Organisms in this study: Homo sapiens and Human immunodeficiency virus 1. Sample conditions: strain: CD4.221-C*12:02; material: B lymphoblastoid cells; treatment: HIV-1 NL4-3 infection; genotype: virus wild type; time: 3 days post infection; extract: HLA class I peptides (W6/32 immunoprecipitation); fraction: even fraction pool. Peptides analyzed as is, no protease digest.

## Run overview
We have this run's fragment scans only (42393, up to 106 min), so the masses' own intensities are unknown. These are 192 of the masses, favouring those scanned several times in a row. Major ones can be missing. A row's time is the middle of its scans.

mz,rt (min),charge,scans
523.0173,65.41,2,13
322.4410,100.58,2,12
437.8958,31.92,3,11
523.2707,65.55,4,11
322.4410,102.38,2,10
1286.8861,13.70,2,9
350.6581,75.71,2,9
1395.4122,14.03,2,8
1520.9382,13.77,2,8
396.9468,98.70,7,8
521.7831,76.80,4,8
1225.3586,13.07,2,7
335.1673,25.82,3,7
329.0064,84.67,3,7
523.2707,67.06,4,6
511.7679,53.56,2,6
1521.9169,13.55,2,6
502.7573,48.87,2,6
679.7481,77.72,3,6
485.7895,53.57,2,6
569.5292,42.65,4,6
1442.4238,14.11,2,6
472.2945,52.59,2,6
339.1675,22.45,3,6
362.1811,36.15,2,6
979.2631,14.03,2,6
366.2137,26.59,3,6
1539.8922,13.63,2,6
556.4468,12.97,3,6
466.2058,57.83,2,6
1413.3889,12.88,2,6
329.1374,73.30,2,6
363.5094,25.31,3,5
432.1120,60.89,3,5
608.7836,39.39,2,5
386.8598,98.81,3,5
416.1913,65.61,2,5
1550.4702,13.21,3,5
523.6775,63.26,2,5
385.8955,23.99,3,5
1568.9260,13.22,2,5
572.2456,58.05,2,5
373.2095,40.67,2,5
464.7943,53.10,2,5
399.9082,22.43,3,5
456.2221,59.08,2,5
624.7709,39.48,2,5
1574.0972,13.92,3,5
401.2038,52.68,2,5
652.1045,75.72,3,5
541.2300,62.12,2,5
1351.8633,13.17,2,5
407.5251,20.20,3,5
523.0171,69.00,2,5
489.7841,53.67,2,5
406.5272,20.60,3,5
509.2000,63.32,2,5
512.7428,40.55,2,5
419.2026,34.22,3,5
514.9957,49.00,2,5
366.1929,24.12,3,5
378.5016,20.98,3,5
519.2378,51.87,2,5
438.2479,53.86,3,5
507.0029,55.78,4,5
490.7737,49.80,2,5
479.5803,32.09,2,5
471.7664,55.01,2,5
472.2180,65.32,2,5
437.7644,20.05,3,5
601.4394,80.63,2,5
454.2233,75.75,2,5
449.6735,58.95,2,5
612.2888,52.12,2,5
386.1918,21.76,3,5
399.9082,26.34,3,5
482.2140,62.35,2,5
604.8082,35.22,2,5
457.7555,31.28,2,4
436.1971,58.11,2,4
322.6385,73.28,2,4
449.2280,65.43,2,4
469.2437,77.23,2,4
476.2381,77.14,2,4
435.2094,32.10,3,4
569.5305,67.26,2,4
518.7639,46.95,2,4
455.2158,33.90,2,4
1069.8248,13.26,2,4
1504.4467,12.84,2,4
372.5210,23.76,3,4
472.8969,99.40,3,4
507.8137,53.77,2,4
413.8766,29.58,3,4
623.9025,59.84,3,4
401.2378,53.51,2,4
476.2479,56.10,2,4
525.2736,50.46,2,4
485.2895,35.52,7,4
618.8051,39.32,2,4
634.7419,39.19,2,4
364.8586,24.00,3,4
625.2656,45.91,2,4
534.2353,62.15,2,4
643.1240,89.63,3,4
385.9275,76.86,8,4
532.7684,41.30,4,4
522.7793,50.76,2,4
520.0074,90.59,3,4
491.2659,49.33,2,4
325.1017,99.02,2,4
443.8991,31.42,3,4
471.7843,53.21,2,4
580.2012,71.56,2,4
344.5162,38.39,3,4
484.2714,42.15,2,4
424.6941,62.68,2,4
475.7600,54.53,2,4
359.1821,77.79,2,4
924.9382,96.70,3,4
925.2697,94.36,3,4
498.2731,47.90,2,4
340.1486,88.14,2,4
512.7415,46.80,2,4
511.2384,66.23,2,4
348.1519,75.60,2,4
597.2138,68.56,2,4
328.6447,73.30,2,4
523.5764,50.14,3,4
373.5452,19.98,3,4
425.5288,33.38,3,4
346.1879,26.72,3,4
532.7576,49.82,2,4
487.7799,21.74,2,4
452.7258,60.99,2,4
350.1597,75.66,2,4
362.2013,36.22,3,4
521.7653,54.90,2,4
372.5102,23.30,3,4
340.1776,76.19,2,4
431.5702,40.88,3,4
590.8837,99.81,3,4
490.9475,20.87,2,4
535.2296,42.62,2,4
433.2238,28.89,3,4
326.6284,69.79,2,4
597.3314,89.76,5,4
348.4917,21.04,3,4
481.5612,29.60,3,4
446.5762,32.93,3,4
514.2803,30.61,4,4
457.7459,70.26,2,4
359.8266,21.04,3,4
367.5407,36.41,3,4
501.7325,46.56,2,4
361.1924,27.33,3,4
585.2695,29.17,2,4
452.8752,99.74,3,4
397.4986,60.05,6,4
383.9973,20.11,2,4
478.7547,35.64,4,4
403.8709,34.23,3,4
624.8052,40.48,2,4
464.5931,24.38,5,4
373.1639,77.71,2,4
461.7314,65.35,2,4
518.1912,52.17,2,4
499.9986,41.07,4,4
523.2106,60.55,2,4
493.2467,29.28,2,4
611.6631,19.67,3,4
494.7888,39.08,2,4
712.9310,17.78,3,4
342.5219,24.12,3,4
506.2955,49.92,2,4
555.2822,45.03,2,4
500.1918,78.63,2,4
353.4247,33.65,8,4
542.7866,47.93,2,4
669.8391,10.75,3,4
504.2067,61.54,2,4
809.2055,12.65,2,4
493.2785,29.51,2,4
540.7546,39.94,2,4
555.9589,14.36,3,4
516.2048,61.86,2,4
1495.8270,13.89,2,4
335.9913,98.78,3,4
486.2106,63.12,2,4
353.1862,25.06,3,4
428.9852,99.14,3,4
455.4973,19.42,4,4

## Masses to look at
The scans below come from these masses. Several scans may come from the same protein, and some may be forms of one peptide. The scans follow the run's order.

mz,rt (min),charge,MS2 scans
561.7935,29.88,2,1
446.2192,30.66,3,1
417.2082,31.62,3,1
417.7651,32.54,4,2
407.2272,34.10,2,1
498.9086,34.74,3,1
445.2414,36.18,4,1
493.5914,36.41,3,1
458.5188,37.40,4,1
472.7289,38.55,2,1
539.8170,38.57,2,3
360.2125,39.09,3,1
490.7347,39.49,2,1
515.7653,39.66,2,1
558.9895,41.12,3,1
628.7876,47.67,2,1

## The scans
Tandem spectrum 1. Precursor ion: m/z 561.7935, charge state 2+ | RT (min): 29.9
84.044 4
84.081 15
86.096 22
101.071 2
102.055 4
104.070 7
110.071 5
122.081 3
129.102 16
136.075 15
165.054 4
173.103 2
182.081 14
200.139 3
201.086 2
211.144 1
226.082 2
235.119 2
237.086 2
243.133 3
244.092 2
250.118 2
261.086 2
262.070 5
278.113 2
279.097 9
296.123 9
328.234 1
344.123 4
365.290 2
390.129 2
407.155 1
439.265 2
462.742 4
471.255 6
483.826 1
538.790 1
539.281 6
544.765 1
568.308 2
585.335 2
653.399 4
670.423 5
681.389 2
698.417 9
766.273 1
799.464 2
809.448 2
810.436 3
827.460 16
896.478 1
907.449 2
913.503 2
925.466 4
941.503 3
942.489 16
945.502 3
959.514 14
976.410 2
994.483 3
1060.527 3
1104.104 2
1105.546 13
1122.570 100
Rank 1: KAKEQIENY, confident
Protein: Alpha-(1,6)-fucosyltransferase (FUT8, Q9BYC5)
Peak assignments: E-H2O immonium at 84.044, K-NH3 immonium at 84.081, L/I immonium at 86.096, Q immonium at 101.071, E immonium at 102.055, Y immonium at 136.075, y1 at 182.081, b2 at 200.139, y2-H2O at 278.113, y2-NH3 at 279.097, y2 at 296.123, b3 at 328.234, y3-H2O at 407.155, b4-H2O at 439.265, b8-NH3 2+ at 462.742, b8 2+ at 471.255, b5-NH3 at 568.308, b5 at 585.335, a6 at 670.423, b6-NH3 at 681.389, b6 at 698.417, a7 at 799.464, b7-H2O at 809.448, b7-NH3 at 810.436, b7 at 827.460, a8 at 913.503, b8 at 941.503, y8 at 994.483, p at 1122.570

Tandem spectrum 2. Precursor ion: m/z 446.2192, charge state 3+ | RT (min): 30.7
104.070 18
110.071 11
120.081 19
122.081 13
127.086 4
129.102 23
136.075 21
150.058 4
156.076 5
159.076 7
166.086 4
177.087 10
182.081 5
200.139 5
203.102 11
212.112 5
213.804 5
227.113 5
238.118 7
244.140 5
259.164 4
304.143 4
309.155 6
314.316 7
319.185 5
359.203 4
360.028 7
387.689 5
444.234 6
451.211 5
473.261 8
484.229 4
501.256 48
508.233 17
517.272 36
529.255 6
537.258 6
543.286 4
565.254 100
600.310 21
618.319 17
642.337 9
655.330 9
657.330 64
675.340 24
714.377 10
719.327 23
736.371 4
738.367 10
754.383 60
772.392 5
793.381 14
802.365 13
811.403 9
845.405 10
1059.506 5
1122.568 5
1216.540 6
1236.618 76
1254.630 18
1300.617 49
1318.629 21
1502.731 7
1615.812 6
Rank 1: RM[+15.9949]FGGPGTASRPS, confident
Protein: Vimentin (VIM, P08670)
Peak assignments: F immonium at 120.081, internal GT at 159.076, y2 at 203.102, internal SR at 244.140, b2 at 304.143, y3 at 359.203, b4-CH4SO at 444.234, b3 at 451.211, b5-CH4SO at 501.256, b4 at 508.233, y5 at 517.272, a5 at 537.258, b5 at 565.254, y6-H2O at 600.310, y6 at 618.319, b7-CH4SO at 655.330, y7-H2O at 657.330, y7 at 675.340, b7 at 719.327, y8-H2O at 754.383, y8 at 772.392, b8-H2O at 802.365, y9-H2O at 811.403

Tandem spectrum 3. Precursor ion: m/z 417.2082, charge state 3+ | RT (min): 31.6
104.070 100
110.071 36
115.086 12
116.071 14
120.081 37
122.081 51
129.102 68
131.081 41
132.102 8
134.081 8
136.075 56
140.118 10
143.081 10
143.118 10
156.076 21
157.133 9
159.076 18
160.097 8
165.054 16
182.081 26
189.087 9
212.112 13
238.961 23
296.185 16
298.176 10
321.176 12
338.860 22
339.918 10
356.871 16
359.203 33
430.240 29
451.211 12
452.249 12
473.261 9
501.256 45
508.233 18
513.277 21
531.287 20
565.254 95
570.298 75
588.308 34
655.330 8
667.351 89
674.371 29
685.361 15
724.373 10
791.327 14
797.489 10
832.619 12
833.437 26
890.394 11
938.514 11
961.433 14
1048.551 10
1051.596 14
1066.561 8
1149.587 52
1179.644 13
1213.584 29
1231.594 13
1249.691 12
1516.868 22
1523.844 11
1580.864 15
Compared with scan 2, the neutral mass is about 87.03 Da lighter. Recurring here: scan 2's b3, b4 and b5. Shifted by that mass: that scan's y2 to 116.071 (y1 here), y5 to 430.240 (y4 here), y6 to 531.287 (y5 here), y7 to 588.308 (y6 here), y8 to 685.361 (y7 here).
Rank 1: RM[+15.9949]FGGPGTASRP, confident
Protein: Vimentin (VIM, P08670)
Peak assignments: y1 at 116.071, F immonium at 120.081, y3 at 359.203, y4 at 430.240, b3 at 451.211, b5-CH4SO at 501.256, b4 at 508.233, y5-H2O at 513.277, y5 at 531.287, b5 at 565.254, y6-H2O at 570.298, y6 at 588.308, b7-CH4SO at 655.330, y7-H2O at 667.351, y7 at 685.361, y8-H2O at 724.373

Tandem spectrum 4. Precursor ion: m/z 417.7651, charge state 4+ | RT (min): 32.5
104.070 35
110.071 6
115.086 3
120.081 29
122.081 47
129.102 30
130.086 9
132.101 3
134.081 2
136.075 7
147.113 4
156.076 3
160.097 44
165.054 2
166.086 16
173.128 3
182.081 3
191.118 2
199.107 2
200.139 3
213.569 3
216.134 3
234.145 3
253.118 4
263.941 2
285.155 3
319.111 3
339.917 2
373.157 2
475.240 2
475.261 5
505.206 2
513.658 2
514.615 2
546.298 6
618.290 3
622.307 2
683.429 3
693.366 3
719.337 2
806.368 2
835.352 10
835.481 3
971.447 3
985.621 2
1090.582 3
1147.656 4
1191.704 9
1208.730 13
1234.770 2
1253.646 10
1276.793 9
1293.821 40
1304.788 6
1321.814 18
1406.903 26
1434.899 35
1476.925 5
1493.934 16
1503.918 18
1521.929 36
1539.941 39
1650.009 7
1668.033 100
Rank 1: RKRIEAIRGQILSK, fairly confident
Protein: Transforming growth factor beta-1 proprotein (TGFB1, P01137) (or a close relative)
Peak assignments: y1-H2O at 129.102, y1-NH3 at 130.086, y1 at 147.113, y2-H2O at 216.134, y2 at 234.145, b5 at 683.429, y9 at 985.621, b10-NH3 at 1191.704, b10 at 1208.730, a11 at 1293.821, b11-NH3 at 1304.788, b11 at 1321.814, a12 at 1406.903, b12 at 1434.899, y13-H2O at 1493.934, b13-H2O at 1503.918, b13 at 1521.929, p at 1668.033

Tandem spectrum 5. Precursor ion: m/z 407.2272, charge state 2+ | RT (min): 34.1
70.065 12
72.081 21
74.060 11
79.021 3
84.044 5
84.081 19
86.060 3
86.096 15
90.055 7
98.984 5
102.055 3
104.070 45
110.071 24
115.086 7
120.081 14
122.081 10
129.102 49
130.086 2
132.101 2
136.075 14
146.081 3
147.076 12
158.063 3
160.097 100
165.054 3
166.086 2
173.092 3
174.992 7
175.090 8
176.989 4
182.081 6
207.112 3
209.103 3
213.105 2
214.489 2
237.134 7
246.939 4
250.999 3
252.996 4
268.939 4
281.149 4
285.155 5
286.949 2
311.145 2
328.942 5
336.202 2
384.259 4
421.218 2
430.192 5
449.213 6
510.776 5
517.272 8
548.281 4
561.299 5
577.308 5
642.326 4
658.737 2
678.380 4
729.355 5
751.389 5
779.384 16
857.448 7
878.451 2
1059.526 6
Rank 1: AAKLPGEGA, doubtful
Protein: Phosphoribosylformylglycinamidine synthase (PFAS, O15067), if the peptide is right
Peak assignments: P immonium at 70.065, E-H2O immonium at 84.044, K-NH3 immonium at 84.081, L/I immonium at 86.096, y1 at 90.055, E immonium at 102.055, a2 at 115.086, y2 at 147.076, b4 at 384.259, y5 at 430.192

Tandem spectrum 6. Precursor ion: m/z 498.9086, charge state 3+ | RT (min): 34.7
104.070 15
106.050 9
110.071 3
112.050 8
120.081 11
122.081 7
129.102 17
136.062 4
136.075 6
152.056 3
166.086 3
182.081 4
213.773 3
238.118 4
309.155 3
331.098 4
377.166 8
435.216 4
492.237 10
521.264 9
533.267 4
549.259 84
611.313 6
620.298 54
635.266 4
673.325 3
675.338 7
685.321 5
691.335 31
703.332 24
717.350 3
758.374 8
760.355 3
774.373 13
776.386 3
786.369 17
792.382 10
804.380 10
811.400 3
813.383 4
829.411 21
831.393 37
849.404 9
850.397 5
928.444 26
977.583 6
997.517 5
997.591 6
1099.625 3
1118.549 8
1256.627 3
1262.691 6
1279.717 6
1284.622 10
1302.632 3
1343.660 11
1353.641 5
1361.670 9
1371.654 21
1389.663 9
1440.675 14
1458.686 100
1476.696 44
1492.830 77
Rank 1: RMFGGPGTASRPSSS, confident
Protein: Vimentin (VIM, P08670)
Peak assignments: y1 at 106.050, F immonium at 120.081, y4 at 377.166, b3 at 435.216, b4 at 492.237, a5 at 521.264, y5 at 533.267, b5 at 549.259, y6 at 620.298, y7-H2O at 673.325, a7 at 675.338, b7-H2O at 685.321, y7 at 691.335, b7 at 703.332, y8-H2O at 774.373, a8 at 776.386, b8-H2O at 786.369, y8 at 792.382, b8 at 804.380, y9-H2O at 831.393, y9 at 849.404, y10-H2O at 928.444, b11 at 1118.549, b13-H2O at 1284.622, b13 at 1302.632, a14 at 1361.670, b14-H2O at 1371.654, b14 at 1389.663

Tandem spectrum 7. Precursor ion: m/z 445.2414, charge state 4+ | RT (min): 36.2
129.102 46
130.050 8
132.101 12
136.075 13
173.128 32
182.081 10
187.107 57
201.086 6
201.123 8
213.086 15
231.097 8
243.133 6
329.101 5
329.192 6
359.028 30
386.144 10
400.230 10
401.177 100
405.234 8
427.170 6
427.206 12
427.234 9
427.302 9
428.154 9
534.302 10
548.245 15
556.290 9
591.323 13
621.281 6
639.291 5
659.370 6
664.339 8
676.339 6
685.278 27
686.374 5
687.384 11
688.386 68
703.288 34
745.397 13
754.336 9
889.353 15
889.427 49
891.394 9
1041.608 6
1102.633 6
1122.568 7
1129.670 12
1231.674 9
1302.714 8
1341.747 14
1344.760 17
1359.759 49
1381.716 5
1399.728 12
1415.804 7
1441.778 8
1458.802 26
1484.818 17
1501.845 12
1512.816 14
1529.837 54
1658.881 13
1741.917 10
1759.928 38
Rank 1: REDFKGKKIELNAET, confident
Protein: Beta/gamma crystallin domain-containing protein 1 (CRYBG1, Q9Y4K1)
Peak assignments: y2-H2O at 231.097, b3 at 401.177, internal GKKI at 427.302, b4 at 548.245, b5 at 676.339, b9 at 1102.633, b10 at 1231.674, b11 at 1344.760, y12-H2O at 1359.759, b12-NH3 at 1441.778, b12 at 1458.802, a13 at 1501.845, b13-NH3 at 1512.816, b13 at 1529.837, b14 at 1658.881

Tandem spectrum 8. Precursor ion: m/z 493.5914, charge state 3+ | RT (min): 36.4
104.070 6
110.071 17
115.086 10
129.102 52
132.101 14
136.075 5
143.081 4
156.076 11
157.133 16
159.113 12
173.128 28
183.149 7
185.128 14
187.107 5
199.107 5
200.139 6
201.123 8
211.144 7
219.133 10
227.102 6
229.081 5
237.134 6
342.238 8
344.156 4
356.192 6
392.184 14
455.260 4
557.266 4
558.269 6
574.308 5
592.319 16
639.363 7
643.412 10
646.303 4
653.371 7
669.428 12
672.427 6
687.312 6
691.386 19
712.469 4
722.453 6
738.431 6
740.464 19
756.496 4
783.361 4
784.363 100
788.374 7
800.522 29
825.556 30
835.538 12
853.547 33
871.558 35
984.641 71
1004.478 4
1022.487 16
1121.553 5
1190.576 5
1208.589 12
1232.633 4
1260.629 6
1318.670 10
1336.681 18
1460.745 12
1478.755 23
Rank 1: AAKSVSEDVHVHSL, confident
Protein: Acyl-coenzyme A thioesterase 8 (ACOT8, O14734)
Peak assignments: H immonium at 110.071, a2 at 115.086, y1 at 132.101, b2 at 143.081, y2-H2O at 201.123, y2 at 219.133, y3 at 356.192, y4 at 455.260, y5-H2O at 574.308, y5 at 592.319, y6 at 691.386, b8 at 788.374, y9-H2O at 1004.478, y9 at 1022.487, y10 at 1121.553, y11-H2O at 1190.576, y11 at 1208.589, a12 at 1232.633, b12 at 1260.629, y12-H2O at 1318.670, y12 at 1336.681, p at 1478.755

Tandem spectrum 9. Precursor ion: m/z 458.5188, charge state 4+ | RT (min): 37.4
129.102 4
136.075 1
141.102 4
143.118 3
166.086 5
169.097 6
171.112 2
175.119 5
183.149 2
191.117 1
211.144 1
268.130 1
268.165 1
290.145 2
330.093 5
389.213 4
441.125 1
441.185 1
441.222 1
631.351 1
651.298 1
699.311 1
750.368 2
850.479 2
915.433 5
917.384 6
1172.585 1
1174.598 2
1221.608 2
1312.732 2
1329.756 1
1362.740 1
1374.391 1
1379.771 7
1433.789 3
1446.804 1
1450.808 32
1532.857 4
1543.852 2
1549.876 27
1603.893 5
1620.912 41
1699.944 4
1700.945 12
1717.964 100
Rank 1: LPAVASKRYLTNKVDR, confident
Protein: Phosphoribosylformylglycinamidine synthase (PFAS, O15067)
Peak assignments: Y immonium at 136.075, internal PA-CO at 141.102, internal AV-CO at 143.118, internal PA at 169.097, internal AV at 171.112, y1 at 175.119, a2 at 183.149, b2 at 211.144, internal PAV at 268.165, y2 at 290.145, y3 at 389.213, y5 at 631.351, y15-H2O 2+ at 850.479, y11-NH3 at 1362.740, y11 at 1379.771, y12-NH3 at 1433.789, y12 at 1450.808, y13-NH3 at 1532.857, y13 at 1549.876, y14-NH3 at 1603.893, y14 at 1620.912, y15-H2O at 1699.944, y15-NH3 at 1700.945, y15 at 1717.964

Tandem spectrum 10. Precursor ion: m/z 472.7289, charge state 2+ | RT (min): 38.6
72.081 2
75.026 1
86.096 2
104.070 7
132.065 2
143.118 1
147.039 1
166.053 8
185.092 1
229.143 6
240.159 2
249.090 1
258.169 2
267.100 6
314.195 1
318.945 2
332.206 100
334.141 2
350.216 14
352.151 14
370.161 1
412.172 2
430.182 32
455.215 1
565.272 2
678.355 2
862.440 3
Rank 1: AGADHIITM[+15.9949], leaning
Protein: Ribose-phosphate pyrophosphokinase 1 (PRPS1, P60891) (or a close relative), if the peptide is right
Peak assignments: L/I immonium at 86.096, y1 at 166.053, y2-H2O at 249.090, y2 at 267.100, b6 at 565.272, b7 at 678.355

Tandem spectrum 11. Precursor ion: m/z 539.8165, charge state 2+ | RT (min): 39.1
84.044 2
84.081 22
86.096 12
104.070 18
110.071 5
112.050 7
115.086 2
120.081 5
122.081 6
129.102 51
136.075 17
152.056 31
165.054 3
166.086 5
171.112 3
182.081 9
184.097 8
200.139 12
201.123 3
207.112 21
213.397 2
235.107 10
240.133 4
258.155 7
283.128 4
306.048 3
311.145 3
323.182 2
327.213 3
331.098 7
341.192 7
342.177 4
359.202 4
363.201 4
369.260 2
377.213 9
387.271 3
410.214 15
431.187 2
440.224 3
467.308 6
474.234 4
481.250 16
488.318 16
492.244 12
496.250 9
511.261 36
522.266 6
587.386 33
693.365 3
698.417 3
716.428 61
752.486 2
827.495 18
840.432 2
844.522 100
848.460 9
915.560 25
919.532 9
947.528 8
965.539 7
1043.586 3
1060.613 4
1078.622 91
Rank 1: YAKEVTRVL, confident
Protein: Transforming growth factor beta-1 proprotein (TGFB1, P01137)
Peak assignments: E-H2O immonium at 84.044, K-NH3 immonium at 84.081, L/I immonium at 86.096, Y immonium at 136.075, internal AK at 200.139, internal VT at 201.123, a2 at 207.112, b2 at 235.107, internal TR at 258.155, b3 at 363.201, y3-H2O at 369.260, y3 at 387.271, b4-H2O at 474.234, y4 at 488.318, b4 at 492.244, y5 at 587.386, y6-H2O at 698.417, y6 at 716.428, y7-NH3 at 827.495, y7 at 844.522, b7 at 848.460, y8 at 915.560, a8 at 919.532, b8 at 947.528, p at 1078.622

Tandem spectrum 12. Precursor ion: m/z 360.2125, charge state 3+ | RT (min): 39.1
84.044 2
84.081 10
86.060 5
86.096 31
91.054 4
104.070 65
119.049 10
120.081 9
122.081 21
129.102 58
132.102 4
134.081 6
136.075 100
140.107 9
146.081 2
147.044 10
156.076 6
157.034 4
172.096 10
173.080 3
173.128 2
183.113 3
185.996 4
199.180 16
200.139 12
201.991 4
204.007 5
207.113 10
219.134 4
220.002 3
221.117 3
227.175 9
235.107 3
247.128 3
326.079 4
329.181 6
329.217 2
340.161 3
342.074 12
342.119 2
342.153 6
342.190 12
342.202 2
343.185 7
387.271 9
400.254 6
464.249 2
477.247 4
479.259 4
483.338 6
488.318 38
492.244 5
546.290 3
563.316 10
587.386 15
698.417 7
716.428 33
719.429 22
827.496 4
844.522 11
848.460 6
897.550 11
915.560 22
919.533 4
The same neutral mass as scan 11, at another charge and at about the same time. Shared peaks include that scan's b4, b7, y3, y4, y5, y6, y7 and y8.
Rank 1: YAKEVTRVL, confident
Protein: Transforming growth factor beta-1 proprotein (TGFB1, P01137)
Peak assignments: E-H2O immonium at 84.044, K-NH3 immonium at 84.081, L/I immonium at 86.096, y1 at 132.102, Y immonium at 136.075, internal AK at 200.139, a2 at 207.113, b2 at 235.107, internal AKE at 329.181, y3 at 387.271, a4 at 464.249, y4 at 488.318, b4 at 492.244, y5 at 587.386, y6-H2O at 698.417, y6 at 716.428, y7-NH3 at 827.496, y7 at 844.522, b7 at 848.460, y8-H2O at 897.550, y8 at 915.560

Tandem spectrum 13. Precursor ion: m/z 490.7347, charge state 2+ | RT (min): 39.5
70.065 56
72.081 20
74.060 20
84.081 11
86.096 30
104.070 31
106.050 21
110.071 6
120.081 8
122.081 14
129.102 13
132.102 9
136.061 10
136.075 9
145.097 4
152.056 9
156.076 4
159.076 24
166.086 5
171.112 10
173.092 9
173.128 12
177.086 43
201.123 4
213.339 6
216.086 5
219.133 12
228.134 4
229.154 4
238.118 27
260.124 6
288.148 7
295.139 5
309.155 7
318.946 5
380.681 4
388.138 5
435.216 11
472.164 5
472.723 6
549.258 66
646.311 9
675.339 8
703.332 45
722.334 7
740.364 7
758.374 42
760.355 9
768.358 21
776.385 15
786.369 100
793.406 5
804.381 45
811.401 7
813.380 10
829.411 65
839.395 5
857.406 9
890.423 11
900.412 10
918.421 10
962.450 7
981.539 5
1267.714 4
Relative to scan 6, this peptide measures about 514.25 Da lighter. Shared peaks include that scan's b3, b5, b7, b8 and y1. Shifted by that mass: that scan's y7 to 177.086 (y2 here).
Rank 1: RMFGGPGTAS, confident
Protein: Vimentin (VIM, P08670)
Peak assignments: P immonium at 70.065, T immonium at 74.060, y1 at 106.050, F immonium at 120.081, internal TA-CO at 145.097, y2-H2O at 159.076, internal TA at 173.092, y2 at 177.086, y3-H2O at 260.124, b2 at 288.148, b3 at 435.216, b5 at 549.258, b6 at 646.311, a7 at 675.339, b7 at 703.332, a8 at 776.385, b8-H2O at 786.369, b8 at 804.381, b9-H2O at 857.406

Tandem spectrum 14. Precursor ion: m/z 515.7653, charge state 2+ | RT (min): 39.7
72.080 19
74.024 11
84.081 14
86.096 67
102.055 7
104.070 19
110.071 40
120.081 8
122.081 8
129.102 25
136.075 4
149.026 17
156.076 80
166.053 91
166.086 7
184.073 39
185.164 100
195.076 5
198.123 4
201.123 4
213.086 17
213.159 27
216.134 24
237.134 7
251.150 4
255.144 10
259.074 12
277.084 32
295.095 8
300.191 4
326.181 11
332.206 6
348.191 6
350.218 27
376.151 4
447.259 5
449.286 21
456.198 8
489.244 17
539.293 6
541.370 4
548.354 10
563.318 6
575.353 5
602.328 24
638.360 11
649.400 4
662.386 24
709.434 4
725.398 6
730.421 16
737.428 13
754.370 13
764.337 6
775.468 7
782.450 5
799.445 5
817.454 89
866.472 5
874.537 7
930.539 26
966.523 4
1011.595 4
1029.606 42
Rank 1: VIHVVTSEM[+15.9949], confident
Protein: Catenin alpha-1 (CTNNA1, P35221)
Peak assignments: V immonium at 72.080, L/I immonium at 86.096, E immonium at 102.055, H immonium at 110.071, y1 at 166.053, a2 at 185.164, b2 at 213.159, y2-H2O at 277.084, y2 at 295.095, internal VVT at 300.191, b3-H2O at 332.206, b3 at 350.218, b4 at 449.286, b5 at 548.354, b6 at 649.400, y7-CH4SO at 754.370

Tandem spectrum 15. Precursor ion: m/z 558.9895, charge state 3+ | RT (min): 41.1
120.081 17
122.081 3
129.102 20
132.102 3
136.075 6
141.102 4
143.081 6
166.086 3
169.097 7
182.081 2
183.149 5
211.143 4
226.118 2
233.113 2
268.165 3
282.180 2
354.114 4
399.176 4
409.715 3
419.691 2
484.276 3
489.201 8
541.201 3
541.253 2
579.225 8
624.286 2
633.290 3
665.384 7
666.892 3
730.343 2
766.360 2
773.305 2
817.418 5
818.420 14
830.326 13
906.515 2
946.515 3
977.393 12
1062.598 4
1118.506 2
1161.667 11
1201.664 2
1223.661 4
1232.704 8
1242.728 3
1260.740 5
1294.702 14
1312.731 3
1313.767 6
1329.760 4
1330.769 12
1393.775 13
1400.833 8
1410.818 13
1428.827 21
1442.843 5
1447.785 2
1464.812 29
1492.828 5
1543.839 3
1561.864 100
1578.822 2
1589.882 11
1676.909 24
Relative to scan 9, this peptide measures about 156.10 Da lighter. Shared peaks include that scan's b2. Moved by the same mass: that scan's y3 to 233.113 (y2 here), y11 to 1223.661 (y10 here), y12 to 1294.702 (y11 here), y13 to 1393.775 (y12 here), y14 to 1464.812 (y13 here).
Rank 1: LPAVASKRYLTNKVD, fairly confident
Protein: Phosphoribosylformylglycinamidine synthase (PFAS, O15067)
Peak assignments: Y immonium at 136.075, a2 at 183.149, b2 at 211.143, y2 at 233.113, internal PAV at 268.165, b3 at 282.180, y10 at 1223.661, y11 at 1294.702, y12 at 1393.775, b13 at 1442.843, y13-NH3 at 1447.785, y13 at 1464.812, y14 at 1561.864

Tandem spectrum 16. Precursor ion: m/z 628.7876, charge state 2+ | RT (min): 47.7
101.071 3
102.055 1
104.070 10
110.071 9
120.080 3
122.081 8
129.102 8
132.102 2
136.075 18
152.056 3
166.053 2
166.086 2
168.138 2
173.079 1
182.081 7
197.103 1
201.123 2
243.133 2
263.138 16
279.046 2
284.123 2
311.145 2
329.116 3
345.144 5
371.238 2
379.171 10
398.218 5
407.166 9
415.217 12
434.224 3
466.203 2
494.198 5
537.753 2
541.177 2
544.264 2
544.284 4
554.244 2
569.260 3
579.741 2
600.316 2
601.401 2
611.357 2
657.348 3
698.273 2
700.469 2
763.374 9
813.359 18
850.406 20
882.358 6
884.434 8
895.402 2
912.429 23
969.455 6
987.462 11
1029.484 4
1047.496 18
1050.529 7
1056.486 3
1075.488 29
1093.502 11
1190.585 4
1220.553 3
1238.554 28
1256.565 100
Rank 1: [-17.0265]-QASHSYRVYY, confident
Protein: Protein SCO2 homolog, mitochondrial (SCO2, O43819)
Peak assignments: Q immonium at 101.071, H immonium at 110.071, Y immonium at 136.075, y1 at 182.081, y2 at 345.144, a4 at 379.171, b4 at 407.166, a5 at 466.203, b5 at 494.198, y8 2+ at 537.753, internal HSYR at 544.264, y4 at 600.316, y5 at 763.374, b7 at 813.359, y6 at 850.406, a8 at 884.434, b8-NH3 at 895.402, b8 at 912.429, y7-H2O at 969.455, y7 at 987.462, a9 at 1047.496, y8-H2O at 1056.486, b9 at 1075.488, p at 1256.565

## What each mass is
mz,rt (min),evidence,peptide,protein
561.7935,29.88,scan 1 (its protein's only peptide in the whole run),KAKEQIENY,FUT8 (rests on one peptide)
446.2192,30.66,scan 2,RM[+15.9949]FGGPGTASRPS,VIM
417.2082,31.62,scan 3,RM[+15.9949]FGGPGTASRP,VIM
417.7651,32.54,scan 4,RKRIEAIRGQILSK,TGFB1 (or a close relative)
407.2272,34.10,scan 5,AAKLPGEGA (only a guess),"PFAS, if the peptide is right"
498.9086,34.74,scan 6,RMFGGPGTASRPSSS,VIM
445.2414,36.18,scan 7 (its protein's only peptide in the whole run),REDFKGKKIELNAET,CRYBG1 (rests on one peptide)
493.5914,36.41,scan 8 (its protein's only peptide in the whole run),AAKSVSEDVHVHSL,ACOT8 (rests on one peptide)
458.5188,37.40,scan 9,LPAVASKRYLTNKVDR,PFAS
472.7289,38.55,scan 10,AGADHIITM[+15.9949] (uncertain),"PRPS1 (or a close relative), if the peptide is right"
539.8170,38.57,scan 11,YAKEVTRVL,TGFB1
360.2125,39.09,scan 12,YAKEVTRVL,TGFB1
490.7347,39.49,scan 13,RMFGGPGTAS,VIM
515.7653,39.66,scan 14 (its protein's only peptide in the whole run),VIHVVTSEM[+15.9949],CTNNA1 (rests on one peptide)
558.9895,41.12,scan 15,LPAVASKRYLTNKVD,PFAS
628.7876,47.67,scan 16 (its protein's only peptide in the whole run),[-17.0265]-QASHSYRVYY,SCO2 (rests on one peptide)

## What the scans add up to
- Scans 2, 3, 6 and 13: 4 peptides of Vimentin (VIM, P08670). These scans cover residues 13-27 of its 466 residues.
- Scans 4, 11 and 12: 2 peptides of Transforming growth factor beta-1 proprotein (TGFB1, P01137). These scans cover residues 43-56 and 104-112 of its 390 residues. 1 of the peptides could also come from a close relative.
- Scans 9 and 15: 2 peptides of Phosphoribosylformylglycinamidine synthase (PFAS, O15067). These scans cover residues 671-686 of its 1338 residues. Scan 5 may belong here too.